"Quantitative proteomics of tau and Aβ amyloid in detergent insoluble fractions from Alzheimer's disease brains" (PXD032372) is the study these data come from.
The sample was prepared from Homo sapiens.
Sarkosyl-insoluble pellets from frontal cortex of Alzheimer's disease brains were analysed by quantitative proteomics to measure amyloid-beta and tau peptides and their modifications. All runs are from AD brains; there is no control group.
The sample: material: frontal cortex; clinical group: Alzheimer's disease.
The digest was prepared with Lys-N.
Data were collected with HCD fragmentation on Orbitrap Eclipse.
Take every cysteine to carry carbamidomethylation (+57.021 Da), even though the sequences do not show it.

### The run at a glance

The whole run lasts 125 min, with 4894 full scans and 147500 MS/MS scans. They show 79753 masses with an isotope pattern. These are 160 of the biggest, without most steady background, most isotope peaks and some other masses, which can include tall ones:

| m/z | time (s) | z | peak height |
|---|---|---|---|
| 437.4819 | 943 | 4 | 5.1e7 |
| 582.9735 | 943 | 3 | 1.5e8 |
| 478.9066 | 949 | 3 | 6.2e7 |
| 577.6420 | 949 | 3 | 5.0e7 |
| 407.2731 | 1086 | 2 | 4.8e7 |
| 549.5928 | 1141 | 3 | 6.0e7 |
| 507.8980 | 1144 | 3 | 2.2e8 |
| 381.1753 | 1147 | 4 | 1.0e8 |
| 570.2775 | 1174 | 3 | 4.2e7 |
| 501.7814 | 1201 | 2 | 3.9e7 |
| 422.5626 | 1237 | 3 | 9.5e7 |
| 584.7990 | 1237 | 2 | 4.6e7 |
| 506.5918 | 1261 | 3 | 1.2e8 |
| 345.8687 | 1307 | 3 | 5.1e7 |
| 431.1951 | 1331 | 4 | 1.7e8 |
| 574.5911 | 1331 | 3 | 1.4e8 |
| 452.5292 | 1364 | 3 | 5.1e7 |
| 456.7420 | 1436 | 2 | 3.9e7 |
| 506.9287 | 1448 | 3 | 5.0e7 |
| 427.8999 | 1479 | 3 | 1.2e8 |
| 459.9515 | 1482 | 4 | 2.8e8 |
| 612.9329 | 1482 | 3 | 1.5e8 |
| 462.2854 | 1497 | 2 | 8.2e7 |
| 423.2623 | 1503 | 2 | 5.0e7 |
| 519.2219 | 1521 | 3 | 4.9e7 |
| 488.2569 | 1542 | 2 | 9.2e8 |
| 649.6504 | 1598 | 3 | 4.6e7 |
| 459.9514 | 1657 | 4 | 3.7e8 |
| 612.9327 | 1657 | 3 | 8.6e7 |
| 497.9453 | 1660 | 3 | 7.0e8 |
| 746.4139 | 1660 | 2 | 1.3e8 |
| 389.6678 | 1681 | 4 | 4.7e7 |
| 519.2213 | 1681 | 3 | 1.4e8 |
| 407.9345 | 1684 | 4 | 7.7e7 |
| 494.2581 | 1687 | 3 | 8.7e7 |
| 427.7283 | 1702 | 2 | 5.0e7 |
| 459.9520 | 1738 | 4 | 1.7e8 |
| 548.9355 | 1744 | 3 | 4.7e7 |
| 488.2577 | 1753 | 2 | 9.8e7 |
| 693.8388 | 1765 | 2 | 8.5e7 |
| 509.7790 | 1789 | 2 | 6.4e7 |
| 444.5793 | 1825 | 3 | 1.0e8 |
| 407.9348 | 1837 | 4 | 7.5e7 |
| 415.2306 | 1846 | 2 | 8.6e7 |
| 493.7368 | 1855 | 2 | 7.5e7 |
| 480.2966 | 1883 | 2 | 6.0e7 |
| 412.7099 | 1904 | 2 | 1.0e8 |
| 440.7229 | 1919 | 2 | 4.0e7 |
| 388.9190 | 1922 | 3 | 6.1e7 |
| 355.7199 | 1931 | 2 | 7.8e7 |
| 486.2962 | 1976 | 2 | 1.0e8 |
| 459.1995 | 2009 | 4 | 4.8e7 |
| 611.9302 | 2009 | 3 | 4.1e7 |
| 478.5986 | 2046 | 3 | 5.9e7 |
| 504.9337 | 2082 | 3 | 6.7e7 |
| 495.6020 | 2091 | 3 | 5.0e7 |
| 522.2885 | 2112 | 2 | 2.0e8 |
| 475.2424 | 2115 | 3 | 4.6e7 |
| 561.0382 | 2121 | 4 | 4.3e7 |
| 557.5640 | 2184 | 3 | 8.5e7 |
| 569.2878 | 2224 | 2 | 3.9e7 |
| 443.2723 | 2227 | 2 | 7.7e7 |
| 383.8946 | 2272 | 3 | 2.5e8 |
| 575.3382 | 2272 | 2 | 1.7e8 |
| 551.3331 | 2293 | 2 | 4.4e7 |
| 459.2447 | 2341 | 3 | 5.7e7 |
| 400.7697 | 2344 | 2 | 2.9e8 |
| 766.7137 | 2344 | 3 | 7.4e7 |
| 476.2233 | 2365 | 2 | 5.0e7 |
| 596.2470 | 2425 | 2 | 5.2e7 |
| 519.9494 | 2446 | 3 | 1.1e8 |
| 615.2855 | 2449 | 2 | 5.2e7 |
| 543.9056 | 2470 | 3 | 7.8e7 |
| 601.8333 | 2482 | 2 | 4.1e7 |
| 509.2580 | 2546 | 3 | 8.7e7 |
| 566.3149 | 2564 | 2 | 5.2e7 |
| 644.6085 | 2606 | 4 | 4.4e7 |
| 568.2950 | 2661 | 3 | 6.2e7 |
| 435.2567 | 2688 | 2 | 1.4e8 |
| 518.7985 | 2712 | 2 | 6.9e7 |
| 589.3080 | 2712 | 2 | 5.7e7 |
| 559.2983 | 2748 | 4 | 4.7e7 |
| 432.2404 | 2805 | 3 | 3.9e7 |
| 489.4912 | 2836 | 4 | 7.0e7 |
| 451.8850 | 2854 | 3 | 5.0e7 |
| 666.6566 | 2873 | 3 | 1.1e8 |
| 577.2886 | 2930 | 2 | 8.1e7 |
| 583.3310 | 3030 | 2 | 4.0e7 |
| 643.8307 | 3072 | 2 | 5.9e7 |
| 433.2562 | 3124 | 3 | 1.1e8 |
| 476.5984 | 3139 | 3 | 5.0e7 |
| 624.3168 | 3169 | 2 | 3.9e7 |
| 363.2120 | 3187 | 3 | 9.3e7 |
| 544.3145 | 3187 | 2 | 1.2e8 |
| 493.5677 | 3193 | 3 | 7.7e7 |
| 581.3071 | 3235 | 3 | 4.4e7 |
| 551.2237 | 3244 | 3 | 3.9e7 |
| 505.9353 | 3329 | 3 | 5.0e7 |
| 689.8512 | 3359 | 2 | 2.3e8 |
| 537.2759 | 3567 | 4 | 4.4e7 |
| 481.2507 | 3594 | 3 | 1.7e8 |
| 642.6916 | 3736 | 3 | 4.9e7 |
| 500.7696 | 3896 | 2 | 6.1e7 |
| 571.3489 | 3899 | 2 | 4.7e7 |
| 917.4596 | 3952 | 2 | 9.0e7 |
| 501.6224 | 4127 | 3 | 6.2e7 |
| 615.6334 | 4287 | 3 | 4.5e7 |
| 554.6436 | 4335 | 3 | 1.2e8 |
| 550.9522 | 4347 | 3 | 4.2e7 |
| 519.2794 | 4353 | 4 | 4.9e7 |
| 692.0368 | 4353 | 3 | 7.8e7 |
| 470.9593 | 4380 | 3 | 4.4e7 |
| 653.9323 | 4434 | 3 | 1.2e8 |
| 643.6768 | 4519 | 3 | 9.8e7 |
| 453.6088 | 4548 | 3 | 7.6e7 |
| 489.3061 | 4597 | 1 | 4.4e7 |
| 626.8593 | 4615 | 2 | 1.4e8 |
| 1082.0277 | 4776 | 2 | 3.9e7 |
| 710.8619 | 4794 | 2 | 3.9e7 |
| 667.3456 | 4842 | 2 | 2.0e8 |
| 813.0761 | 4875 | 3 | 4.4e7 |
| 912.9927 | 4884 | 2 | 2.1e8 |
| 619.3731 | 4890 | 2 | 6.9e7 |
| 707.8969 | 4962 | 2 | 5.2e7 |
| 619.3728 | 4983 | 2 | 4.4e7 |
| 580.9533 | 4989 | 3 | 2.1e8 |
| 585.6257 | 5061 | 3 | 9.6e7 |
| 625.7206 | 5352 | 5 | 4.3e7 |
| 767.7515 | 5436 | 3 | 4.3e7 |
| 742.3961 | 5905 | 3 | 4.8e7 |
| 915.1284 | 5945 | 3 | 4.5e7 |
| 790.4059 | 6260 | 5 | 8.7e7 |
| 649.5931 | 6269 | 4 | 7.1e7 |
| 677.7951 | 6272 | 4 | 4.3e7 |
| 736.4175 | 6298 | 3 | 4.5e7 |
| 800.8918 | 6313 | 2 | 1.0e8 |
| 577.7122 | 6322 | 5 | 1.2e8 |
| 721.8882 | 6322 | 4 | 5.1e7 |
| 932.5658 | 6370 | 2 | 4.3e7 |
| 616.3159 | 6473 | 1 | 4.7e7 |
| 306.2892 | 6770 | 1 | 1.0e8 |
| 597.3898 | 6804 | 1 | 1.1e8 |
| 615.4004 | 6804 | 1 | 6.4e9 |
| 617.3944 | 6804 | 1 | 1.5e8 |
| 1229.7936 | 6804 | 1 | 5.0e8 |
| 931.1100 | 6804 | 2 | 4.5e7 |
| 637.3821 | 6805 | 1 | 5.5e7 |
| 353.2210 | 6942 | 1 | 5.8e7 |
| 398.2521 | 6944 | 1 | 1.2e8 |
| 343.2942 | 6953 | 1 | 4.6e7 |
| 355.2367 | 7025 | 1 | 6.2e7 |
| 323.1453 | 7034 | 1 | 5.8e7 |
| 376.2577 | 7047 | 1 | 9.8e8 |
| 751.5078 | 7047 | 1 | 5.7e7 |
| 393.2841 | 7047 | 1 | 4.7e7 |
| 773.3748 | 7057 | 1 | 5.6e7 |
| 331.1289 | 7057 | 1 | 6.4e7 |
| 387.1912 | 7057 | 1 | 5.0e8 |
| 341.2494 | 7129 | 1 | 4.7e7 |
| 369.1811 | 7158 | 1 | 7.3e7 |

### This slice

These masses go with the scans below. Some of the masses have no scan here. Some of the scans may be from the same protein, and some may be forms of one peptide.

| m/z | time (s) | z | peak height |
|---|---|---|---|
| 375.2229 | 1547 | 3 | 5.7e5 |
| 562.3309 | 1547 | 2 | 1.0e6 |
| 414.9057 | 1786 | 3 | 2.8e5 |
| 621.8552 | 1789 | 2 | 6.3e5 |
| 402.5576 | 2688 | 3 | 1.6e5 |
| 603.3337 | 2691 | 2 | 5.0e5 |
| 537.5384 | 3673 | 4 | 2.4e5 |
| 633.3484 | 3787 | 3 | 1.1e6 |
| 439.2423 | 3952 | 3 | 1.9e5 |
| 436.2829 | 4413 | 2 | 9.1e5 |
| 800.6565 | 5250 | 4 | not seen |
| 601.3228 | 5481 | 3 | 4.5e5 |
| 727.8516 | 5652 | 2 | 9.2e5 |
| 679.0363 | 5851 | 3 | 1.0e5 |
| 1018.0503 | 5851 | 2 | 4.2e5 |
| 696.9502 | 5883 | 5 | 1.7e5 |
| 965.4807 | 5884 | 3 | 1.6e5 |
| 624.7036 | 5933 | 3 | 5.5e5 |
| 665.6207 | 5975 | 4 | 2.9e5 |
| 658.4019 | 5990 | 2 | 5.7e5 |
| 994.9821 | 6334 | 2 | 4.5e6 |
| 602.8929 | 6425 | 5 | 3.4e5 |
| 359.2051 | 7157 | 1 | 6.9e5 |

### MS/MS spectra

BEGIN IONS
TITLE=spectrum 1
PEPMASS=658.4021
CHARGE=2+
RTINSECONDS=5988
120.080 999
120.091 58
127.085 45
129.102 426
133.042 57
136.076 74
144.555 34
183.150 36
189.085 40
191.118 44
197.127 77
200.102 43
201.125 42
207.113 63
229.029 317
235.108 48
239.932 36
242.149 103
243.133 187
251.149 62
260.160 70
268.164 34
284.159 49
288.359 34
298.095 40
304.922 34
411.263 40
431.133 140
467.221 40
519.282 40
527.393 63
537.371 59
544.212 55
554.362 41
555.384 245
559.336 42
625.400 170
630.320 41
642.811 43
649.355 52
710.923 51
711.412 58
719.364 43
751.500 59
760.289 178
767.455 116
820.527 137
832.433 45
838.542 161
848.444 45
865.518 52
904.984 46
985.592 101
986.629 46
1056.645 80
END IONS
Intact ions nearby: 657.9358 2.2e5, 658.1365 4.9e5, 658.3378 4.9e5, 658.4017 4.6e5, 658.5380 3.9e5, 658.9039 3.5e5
Assigned peaks:
ion	m/z
immonium F	120.080
internal PV	197.127
internal AQ	200.102
internal SF-CO	207.113
internal SF	235.108
y2-H2O	242.149
y2-NH3	243.133
y2	260.160
internal PVS	284.159
b8-NH3++	411.263
a5	527.393
b5-H2O	537.371
b5	555.384
internal PVSFAQ	630.320
b7	751.500
b8-H2O	820.527
b8	838.542
b9	985.592
b10	1056.645
Call: KLVTLPVSFAQL (confidence 90%)
From: Leucine-rich repeat-containing protein 59 (LRRC59, Q96AG4)

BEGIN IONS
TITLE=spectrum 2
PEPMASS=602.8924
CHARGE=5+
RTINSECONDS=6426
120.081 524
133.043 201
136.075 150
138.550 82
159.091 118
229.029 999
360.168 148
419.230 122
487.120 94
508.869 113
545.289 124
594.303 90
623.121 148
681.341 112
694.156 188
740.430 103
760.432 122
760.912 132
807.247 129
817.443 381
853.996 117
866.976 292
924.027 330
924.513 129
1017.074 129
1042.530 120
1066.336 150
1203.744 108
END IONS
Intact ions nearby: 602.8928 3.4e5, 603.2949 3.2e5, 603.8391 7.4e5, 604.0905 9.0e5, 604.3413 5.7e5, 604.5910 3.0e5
Assigned peaks: none made
Call: none found

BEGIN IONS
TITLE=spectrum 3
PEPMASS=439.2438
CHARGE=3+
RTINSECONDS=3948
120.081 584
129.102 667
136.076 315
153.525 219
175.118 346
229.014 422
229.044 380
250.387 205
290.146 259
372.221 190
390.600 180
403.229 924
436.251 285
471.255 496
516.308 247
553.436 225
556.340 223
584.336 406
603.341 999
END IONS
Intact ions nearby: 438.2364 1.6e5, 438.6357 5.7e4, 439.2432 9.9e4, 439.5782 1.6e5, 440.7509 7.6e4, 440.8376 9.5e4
Assigned peaks:
ion	m/z
y1	175.118
y2	290.146
y3	403.229
b5	471.255
y4	516.308
a6	556.340
b6	584.336
y5	603.341
Call: KVAGDIESLLDR (confidence 99%)
From: Voltage-dependent calcium channel subunit alpha-2/delta-2 (CACNA2D2, Q9NY47)

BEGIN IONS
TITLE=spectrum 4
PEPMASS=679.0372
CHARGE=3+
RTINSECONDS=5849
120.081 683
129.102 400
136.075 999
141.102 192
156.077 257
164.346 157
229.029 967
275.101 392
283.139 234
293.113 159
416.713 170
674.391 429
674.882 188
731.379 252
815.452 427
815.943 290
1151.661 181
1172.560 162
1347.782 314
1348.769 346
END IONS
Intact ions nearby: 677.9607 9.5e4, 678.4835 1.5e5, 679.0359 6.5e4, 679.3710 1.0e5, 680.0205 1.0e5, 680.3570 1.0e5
Assigned peaks:
ion	m/z
immonium Y	136.075
y1	156.077
b2-H2O	275.101
internal PGQ	283.139
b2	293.113
y12++	674.391
y15++	815.452
y10	1151.661
y12	1347.782
Call: (+42.01)-SYIPGQPVTAVVQRVEIH (confidence 90%)
From: Tax1-binding protein 3 (TAX1BP3, O14907)

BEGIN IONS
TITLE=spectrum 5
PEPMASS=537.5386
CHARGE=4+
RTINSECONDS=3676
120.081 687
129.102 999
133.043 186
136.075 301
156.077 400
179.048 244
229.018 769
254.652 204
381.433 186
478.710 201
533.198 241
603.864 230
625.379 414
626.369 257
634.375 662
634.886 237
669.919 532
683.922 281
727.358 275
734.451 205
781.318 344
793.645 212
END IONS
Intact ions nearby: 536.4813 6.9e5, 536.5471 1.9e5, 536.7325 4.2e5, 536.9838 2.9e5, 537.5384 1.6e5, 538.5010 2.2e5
Assigned peaks:
ion	m/z
immonium F	120.081
y1	156.077
y4	533.198
b13-H2O++	625.379
b13++	634.375
b14++	683.922
b15++	734.451
y6	781.318
Call: KAIASRVRGAVASVTFDDFH (confidence 90%)
From: Major vault protein (MVP, Q14764)

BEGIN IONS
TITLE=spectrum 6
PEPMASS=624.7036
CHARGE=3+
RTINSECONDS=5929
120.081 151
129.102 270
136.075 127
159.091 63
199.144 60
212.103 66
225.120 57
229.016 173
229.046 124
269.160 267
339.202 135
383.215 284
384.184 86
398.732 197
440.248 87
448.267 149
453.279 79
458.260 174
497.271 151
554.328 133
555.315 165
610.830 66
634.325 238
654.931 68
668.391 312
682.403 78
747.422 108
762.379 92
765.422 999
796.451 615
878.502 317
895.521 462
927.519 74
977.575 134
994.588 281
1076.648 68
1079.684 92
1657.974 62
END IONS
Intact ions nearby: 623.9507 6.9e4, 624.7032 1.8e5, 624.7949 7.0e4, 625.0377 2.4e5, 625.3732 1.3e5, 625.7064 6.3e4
Assigned peaks:
ion	m/z
internal VV	199.144
internal PN	212.103
y2	269.160
b3-H2O	339.202
y7++	383.215
internal PNTA	384.184
b7++	398.732
b4-H2O	440.248
b8++	448.267
y4	453.279
b4	458.260
internal PNTAL	497.271
y5	554.328
b5	555.315
internal PNTALH	634.325
b6	668.391
y7-H2O	747.422
y7	765.422
b7	796.451
y8	878.502
b8	895.521
y9	977.575
b9	994.588
y10	1076.648
Call: KDITPLQVVLPNTALHL (confidence 99%)
From: Major vault protein (MVP, Q14764)

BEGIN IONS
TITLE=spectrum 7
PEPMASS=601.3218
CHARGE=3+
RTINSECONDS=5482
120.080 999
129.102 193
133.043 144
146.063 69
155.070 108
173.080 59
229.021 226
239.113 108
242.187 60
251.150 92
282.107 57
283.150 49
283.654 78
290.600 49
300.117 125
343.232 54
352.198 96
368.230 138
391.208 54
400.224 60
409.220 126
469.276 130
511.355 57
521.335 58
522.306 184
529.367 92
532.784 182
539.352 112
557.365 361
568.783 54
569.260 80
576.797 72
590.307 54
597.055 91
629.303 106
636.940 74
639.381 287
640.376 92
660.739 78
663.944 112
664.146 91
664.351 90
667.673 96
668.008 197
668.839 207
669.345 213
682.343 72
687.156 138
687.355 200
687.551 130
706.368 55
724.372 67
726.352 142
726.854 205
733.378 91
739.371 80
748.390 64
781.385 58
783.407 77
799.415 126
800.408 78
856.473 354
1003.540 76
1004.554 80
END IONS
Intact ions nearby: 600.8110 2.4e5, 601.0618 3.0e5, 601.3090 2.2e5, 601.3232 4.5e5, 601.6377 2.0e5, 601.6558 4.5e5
Assigned peaks:
ion	m/z
immonium F	120.080
immonium C(cam)	133.043
b2	242.187
internal PSD-H2O	282.107
internal PSD	300.117
b3	343.232
internal LTH	352.198
y3	368.230
y7-H2O++	391.208
internal GLTH	409.220
y4	469.276
a5	529.367
b5-H2O	539.352
b5	557.365
y6	639.381
y7	799.415
b8	856.473
b9	1003.540
Call: KLTTLPSDFCGLTHLV (confidence 99%)
From: Leucine-rich repeat-containing protein 59 (LRRC59, Q96AG4)

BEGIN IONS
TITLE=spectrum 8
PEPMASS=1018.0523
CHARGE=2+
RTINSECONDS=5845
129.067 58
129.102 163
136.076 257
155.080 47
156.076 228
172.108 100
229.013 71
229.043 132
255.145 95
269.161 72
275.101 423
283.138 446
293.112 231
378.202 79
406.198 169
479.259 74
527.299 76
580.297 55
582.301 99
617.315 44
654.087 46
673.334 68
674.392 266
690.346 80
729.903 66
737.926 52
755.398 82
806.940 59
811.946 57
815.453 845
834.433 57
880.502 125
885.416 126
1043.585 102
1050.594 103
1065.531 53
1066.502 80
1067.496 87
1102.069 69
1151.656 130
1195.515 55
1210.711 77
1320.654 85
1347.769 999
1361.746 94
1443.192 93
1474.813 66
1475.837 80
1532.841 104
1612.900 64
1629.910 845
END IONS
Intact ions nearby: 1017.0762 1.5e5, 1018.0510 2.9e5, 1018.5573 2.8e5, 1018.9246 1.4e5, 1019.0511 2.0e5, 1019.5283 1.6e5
The same neutral mass as scan 4, at another charge and at about the same time. Shared peaks include scan 4's b2, y1, y10, y12, y12++ and y15++.
Assigned peaks:
ion	m/z
immonium Y	136.076
internal PG	155.080
y1	156.076
y2	269.161
b2-H2O	275.101
internal PGQ	283.138
b2	293.112
a3	378.202
b3	406.198
y4-H2O	479.259
y12++	674.392
y13-NH3++	729.903
y15-NH3++	806.940
y15++	815.453
y7	880.502
y9	1050.594
y10	1151.656
y12	1347.769
y13	1475.837
y14	1532.841
y15-NH3	1612.900
y15	1629.910
Call: (+42.01)-SYIPGQPVTAVVQRVEIH (confidence 99%)
From: Tax1-binding protein 3 (TAX1BP3, O14907)

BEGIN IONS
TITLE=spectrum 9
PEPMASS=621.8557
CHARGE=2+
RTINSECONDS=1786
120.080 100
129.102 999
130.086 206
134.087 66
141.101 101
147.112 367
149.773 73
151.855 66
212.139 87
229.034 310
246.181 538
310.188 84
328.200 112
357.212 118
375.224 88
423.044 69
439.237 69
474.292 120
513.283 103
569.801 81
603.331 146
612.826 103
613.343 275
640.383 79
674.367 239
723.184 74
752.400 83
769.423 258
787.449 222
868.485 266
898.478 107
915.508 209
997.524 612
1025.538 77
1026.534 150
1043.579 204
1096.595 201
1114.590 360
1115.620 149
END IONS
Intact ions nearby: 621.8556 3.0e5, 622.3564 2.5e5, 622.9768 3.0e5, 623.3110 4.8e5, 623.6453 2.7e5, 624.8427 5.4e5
Assigned peaks:
ion	m/z
y1-H2O	129.102
y1-NH3	130.086
y1	147.112
y2	246.181
b3-H2O	310.188
b3	328.200
y3-H2O	357.212
y3	375.224
b4-NH3	439.237
y4	474.292
y9-H2O++	513.283
y5	603.331
parent-NH3++	613.343
b6	640.383
y6	674.367
b7-NH3	752.400
b7	769.423
y7	787.449
b8	868.485
y8-NH3	898.478
y8	915.508
b9	997.524
y9-NH3	1026.534
y9	1043.579
b10	1096.595
y10	1114.590
Call: KAQQLAEVEVK (confidence 99%)
From: Major vault protein (MVP, Q14764)

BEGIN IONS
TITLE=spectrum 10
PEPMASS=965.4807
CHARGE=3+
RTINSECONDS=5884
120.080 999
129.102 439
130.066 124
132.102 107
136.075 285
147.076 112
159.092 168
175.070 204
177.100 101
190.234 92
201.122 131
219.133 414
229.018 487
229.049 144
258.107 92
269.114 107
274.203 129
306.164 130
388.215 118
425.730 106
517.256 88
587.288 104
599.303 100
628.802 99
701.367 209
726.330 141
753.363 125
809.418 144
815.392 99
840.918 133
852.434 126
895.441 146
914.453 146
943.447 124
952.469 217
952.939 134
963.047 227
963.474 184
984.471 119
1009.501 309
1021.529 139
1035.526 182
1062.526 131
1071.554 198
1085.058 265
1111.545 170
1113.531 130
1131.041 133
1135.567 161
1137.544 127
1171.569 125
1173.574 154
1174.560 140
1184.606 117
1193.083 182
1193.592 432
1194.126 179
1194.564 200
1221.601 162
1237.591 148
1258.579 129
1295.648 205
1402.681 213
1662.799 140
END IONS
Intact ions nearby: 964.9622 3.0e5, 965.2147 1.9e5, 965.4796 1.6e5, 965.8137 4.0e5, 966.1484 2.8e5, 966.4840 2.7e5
Assigned peaks:
ion	m/z
immonium F	120.080
y1	132.102
immonium W	159.092
y2-H2O	201.122
y2	219.133
y3	306.164
b11++	587.288
y7	726.330
y16-H2O++	852.434
b19++	1035.526
b20++	1085.058
b21++	1135.567
b11	1173.574
b22++	1193.083
b22++ iso1	1193.592
b23++	1221.601
y12	1295.648
Call: KDALSSVQESQVAQQARGWVTDGFSSL (confidence 90%)
From: Apolipoprotein C-III (APOC3, P02656)

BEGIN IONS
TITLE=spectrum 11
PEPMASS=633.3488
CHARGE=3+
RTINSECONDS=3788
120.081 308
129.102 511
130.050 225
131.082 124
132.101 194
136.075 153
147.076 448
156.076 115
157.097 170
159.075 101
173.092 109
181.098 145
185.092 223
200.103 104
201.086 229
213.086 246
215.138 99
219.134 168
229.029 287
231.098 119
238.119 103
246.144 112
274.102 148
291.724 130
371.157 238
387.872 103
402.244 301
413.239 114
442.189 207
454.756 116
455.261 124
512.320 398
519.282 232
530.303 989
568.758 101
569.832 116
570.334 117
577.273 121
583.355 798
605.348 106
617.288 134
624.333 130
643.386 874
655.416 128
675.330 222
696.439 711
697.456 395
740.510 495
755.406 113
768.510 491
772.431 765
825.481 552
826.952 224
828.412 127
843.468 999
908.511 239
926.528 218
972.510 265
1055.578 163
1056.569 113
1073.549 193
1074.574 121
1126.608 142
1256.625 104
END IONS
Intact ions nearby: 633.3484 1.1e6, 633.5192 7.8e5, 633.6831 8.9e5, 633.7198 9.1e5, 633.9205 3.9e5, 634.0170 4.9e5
Assigned peaks:
ion	m/z
y1-NH3	130.050
y1	147.076
internal EA-CO	173.092
internal AQ	200.103
internal EA	201.086
internal ET-H2O	213.086
internal ET	231.098
y2	246.144
y3	402.244
b8++	413.239
b9-H2O++	454.756
b9-NH3++	455.261
b5	512.320
b10-H2O++	519.282
y4	530.303
b6	583.355
y5	643.386
b7	696.439
y6-NH3	755.406
y6	772.431
b8	825.481
b15++	826.952
y7	843.468
b9-H2O	908.511
b9	926.528
y8	972.510
b10	1055.578
y9	1073.549
b11	1126.608
Call: KAQALAIETEAELQRVQ (confidence 99%)
From: Major vault protein (MVP, Q14764)

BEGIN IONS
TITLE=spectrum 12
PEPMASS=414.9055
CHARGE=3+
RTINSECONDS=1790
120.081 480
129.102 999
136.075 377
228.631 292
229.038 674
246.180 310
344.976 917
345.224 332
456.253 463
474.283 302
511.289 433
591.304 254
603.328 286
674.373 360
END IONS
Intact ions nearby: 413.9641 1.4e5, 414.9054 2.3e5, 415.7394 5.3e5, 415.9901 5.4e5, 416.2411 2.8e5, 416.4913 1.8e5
The same neutral mass as scan 9, in a different charge state and at about the same time. Recurring here: that scan's y2, y4, y5 and y6.
Assigned peaks:
ion	m/z
y1-H2O	129.102
b4++	228.631
y2	246.180
b4	456.253
y4	474.283
y5	603.328
y6	674.373
Call: KAQQLAEVEVK (confidence 99%)
From: Major vault protein (MVP, Q14764)

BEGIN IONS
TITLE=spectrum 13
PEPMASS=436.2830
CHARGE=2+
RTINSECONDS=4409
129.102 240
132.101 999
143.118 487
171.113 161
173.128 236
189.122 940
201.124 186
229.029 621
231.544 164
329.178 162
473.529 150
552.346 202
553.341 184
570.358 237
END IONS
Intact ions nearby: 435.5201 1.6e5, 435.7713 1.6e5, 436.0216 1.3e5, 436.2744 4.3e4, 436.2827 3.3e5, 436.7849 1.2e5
Assigned peaks:
ion	m/z
y1	132.101
y2-H2O	171.113
internal SL-CO	173.128
y2	189.122
internal SL	201.124
b5-H2O	552.346
b5-NH3	553.341
b5	570.358
Call: KLLQSLGL (confidence 90%)
From: Major vault protein (MVP, Q14764)

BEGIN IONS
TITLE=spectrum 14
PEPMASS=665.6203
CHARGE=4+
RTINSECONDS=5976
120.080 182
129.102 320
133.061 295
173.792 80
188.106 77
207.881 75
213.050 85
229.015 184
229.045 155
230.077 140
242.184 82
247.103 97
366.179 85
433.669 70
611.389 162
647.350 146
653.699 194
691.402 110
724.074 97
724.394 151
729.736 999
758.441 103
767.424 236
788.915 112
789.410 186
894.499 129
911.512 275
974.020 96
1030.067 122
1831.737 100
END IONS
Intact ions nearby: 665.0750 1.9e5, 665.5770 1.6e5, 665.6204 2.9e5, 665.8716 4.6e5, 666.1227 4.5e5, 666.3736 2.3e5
Assigned peaks:
ion	m/z
immonium F	120.080
y1	133.061
y2-NH3	230.077
b2	242.184
y2	247.103
b5	611.389
b17+++	653.699
b18+++	691.402
b19+++	729.736
b20+++	767.424
b8	894.499
b16++	911.512
Call: KLQQLPADFGRLVNLQHLDLLNN (confidence 90%)
From: Leucine-rich repeat-containing protein 59 (LRRC59, Q96AG4)

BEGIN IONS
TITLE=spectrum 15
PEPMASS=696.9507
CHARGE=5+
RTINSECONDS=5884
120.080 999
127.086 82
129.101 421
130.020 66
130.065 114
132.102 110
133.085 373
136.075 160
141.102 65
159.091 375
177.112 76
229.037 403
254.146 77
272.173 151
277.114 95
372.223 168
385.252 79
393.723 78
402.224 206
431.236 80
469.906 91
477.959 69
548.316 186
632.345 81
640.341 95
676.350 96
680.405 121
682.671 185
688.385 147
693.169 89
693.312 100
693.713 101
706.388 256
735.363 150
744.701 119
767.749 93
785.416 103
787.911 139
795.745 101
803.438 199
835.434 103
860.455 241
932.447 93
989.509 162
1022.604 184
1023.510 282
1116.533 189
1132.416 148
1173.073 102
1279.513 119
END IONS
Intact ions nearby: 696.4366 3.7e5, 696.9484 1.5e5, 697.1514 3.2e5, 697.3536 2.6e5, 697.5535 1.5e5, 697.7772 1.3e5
Assigned peaks:
ion	m/z
immonium F	120.080
immonium Y	136.075
immonium W	159.091
y2	272.173
y3	385.252
y7++	402.224
y4	548.316
y5-NH3	632.345
b19+++	682.671
y6-H2O	688.385
y6	706.388
b20+++	744.701
y7-H2O	785.416
b14++	787.911
y7	803.438
y8	860.455
y9	989.509
b19++	1023.510
b20++	1116.533
b21++	1173.073
Call: KALLDFEDKDGDKVVAGDEWLFEGPGTYIPR (confidence 90%)
From: Major vault protein (MVP, Q14764)

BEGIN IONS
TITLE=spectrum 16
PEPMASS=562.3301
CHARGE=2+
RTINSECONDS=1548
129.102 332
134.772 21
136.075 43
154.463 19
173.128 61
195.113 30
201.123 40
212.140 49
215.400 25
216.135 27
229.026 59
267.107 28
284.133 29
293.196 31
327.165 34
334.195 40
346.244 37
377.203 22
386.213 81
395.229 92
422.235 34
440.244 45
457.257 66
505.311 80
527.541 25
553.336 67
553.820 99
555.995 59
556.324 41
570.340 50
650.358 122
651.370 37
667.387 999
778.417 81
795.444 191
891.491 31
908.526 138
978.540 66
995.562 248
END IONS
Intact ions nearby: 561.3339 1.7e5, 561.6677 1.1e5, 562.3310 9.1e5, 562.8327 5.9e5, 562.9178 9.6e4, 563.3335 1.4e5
Assigned peaks:
ion	m/z
internal SL-CO	173.128
internal SL	201.123
b2	216.135
y6++	334.195
y3	386.213
b4-NH3	440.244
y4	457.257
parent-H2O++	553.336
parent-NH3++	553.820
y5	570.340
y6-NH3	650.358
y6	667.387
y7-NH3	778.417
y7	795.444
y8-NH3	891.491
y8	908.526
y9-NH3	978.540
y9	995.562
Call: KSLQPLAPRN (confidence 99%)
From: Major vault protein (MVP, Q14764)

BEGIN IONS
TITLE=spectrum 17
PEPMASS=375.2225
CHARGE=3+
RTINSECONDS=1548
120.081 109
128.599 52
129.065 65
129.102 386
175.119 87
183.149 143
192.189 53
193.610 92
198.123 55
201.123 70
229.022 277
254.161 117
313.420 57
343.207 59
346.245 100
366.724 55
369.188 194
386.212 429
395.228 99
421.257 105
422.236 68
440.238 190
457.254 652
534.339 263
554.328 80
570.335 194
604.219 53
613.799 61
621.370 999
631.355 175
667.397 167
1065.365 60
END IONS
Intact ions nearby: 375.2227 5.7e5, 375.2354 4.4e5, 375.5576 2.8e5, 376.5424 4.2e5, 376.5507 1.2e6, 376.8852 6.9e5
Same neutral mass as scan 16, at another charge and at about the same time. Recurring here: scan 16's y3, y4, y5 and y6.
Assigned peaks:
ion	m/z
y3++	193.610
b2-H2O	198.123
y3-NH3	369.188
y3	386.212
y4	457.254
b5	554.328
y5	570.335
y6	667.397
Call: KSLQPLAPRN (confidence 90%)
From: Major vault protein (MVP, Q14764)

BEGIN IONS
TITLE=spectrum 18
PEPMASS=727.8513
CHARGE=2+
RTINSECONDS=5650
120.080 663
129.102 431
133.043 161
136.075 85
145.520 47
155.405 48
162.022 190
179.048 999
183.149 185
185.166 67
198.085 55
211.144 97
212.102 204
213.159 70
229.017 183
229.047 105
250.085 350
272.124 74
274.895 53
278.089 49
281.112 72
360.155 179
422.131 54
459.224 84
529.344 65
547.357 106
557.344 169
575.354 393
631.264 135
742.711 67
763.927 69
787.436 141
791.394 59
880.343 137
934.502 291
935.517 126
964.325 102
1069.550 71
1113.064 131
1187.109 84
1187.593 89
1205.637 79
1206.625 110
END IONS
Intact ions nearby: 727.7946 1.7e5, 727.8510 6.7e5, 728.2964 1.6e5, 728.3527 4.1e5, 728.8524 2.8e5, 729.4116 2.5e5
Assigned peaks:
ion	m/z
immonium F	120.080
immonium C(cam)	133.043
y1	179.048
y2	250.085
internal VGD	272.124
internal PDF	360.155
y4	422.131
internal VPDF	459.224
a5	547.357
b5-H2O	557.344
b5	575.354
b7	787.436
y8	880.343
b8	934.502
b11-H2O	1187.593
b11	1205.637
Call: KLFSVPDFVGDAC (confidence 99%)
From: Major vault protein (MVP, Q14764)

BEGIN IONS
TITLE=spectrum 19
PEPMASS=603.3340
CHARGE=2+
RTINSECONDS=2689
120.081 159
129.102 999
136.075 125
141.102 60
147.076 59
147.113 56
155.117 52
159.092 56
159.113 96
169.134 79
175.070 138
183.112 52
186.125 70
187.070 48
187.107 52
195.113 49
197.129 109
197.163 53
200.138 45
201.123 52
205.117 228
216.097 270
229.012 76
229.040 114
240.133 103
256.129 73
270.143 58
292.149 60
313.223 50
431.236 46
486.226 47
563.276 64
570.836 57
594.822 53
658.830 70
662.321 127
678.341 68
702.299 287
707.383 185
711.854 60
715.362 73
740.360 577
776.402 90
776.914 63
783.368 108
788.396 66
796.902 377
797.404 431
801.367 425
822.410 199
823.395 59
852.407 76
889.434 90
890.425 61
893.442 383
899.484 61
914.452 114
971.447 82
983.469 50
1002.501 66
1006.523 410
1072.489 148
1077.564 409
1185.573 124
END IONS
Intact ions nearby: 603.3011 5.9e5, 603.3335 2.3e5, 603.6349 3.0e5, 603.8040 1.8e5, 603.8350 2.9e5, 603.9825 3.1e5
Assigned peaks:
ion	m/z
immonium Y	136.075
y1	147.076
b2-NH3	183.112
b2	200.138
b3	313.223
y3	431.236
parent-NH3++	594.822
y5	707.383
y6	822.410
y7	893.442
y8	1006.523
y9	1077.564
Call: KALADYIRQQ (confidence 99%)
From: Endoplasmic reticulum resident protein 44 (ERP44, Q9BS26)

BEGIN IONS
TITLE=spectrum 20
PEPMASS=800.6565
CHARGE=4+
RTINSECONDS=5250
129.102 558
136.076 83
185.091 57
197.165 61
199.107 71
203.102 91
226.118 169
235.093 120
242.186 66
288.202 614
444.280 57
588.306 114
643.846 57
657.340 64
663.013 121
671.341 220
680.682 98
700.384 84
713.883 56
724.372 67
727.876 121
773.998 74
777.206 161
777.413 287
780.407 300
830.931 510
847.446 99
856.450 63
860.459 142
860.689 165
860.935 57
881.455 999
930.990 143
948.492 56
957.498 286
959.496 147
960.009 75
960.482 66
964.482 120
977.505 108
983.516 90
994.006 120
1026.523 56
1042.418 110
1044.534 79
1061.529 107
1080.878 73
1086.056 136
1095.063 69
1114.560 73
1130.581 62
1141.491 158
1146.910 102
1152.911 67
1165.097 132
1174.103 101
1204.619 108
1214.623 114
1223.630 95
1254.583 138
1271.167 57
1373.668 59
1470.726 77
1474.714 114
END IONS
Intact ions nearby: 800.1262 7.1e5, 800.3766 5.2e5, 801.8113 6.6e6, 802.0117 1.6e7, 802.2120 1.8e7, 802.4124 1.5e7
Assigned peaks: none made
Call: not identified

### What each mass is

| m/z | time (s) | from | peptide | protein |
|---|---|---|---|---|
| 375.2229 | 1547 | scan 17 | KSLQPLAPRN | MVP |
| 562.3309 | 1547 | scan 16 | KSLQPLAPRN | MVP |
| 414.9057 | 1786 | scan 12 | KAQQLAEVEVK | MVP |
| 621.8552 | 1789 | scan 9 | KAQQLAEVEVK | MVP |
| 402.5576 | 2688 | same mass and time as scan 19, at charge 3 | KALADYIRQQ | ERP44 |
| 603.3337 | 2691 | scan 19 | KALADYIRQQ | ERP44 |
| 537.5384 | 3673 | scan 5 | KAIASRVRGAVASVTFDDFH | MVP |
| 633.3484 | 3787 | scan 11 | KAQALAIETEAELQRVQ | MVP |
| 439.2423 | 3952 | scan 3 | KVAGDIESLLDR | CACNA2D2 |
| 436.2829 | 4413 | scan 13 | KLLQSLGL | MVP |
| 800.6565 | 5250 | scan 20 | not assigned | - |
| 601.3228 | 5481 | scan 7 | KLTTLPSDFCGLTHLV | LRRC59 |
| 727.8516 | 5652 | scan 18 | KLFSVPDFVGDAC | MVP |
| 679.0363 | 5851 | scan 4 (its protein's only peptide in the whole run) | (+42.01)-SYIPGQPVTAVVQRVEIH | TAX1BP3 (rests on one peptide) |
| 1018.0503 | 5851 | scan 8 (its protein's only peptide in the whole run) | (+42.01)-SYIPGQPVTAVVQRVEIH | TAX1BP3 (rests on one peptide) |
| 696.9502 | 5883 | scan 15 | KALLDFEDKDGDKVVAGDEWLFEGPGTYIPR | MVP |
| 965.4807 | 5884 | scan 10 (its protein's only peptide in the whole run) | KDALSSVQESQVAQQARGWVTDGFSSL | APOC3 (rests on one peptide) |
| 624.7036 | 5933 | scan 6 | KDITPLQVVLPNTALHL | MVP |
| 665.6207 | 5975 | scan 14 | KLQQLPADFGRLVNLQHLDLLNN | LRRC59 |
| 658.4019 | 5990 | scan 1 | KLVTLPVSFAQL | LRRC59 |
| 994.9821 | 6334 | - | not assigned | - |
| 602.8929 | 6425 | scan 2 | not assigned | - |
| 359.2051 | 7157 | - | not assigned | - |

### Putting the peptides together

- Scans 1, 7 and 14: 3 peptides of Leucine-rich repeat-containing protein 59 (LRRC59, Q96AG4). These scans cover residues 50-65 and 73-107 of its 307 residues.
- Scans 5, 6, 9, 11, 12, 13, 15, 16, 17 and 18: 8 peptides of Major vault protein (MVP, Q14764). These scans cover residues 107-154, 444-453, 560-592, 747-763, 783-793 and 820-827 of its 893 residues.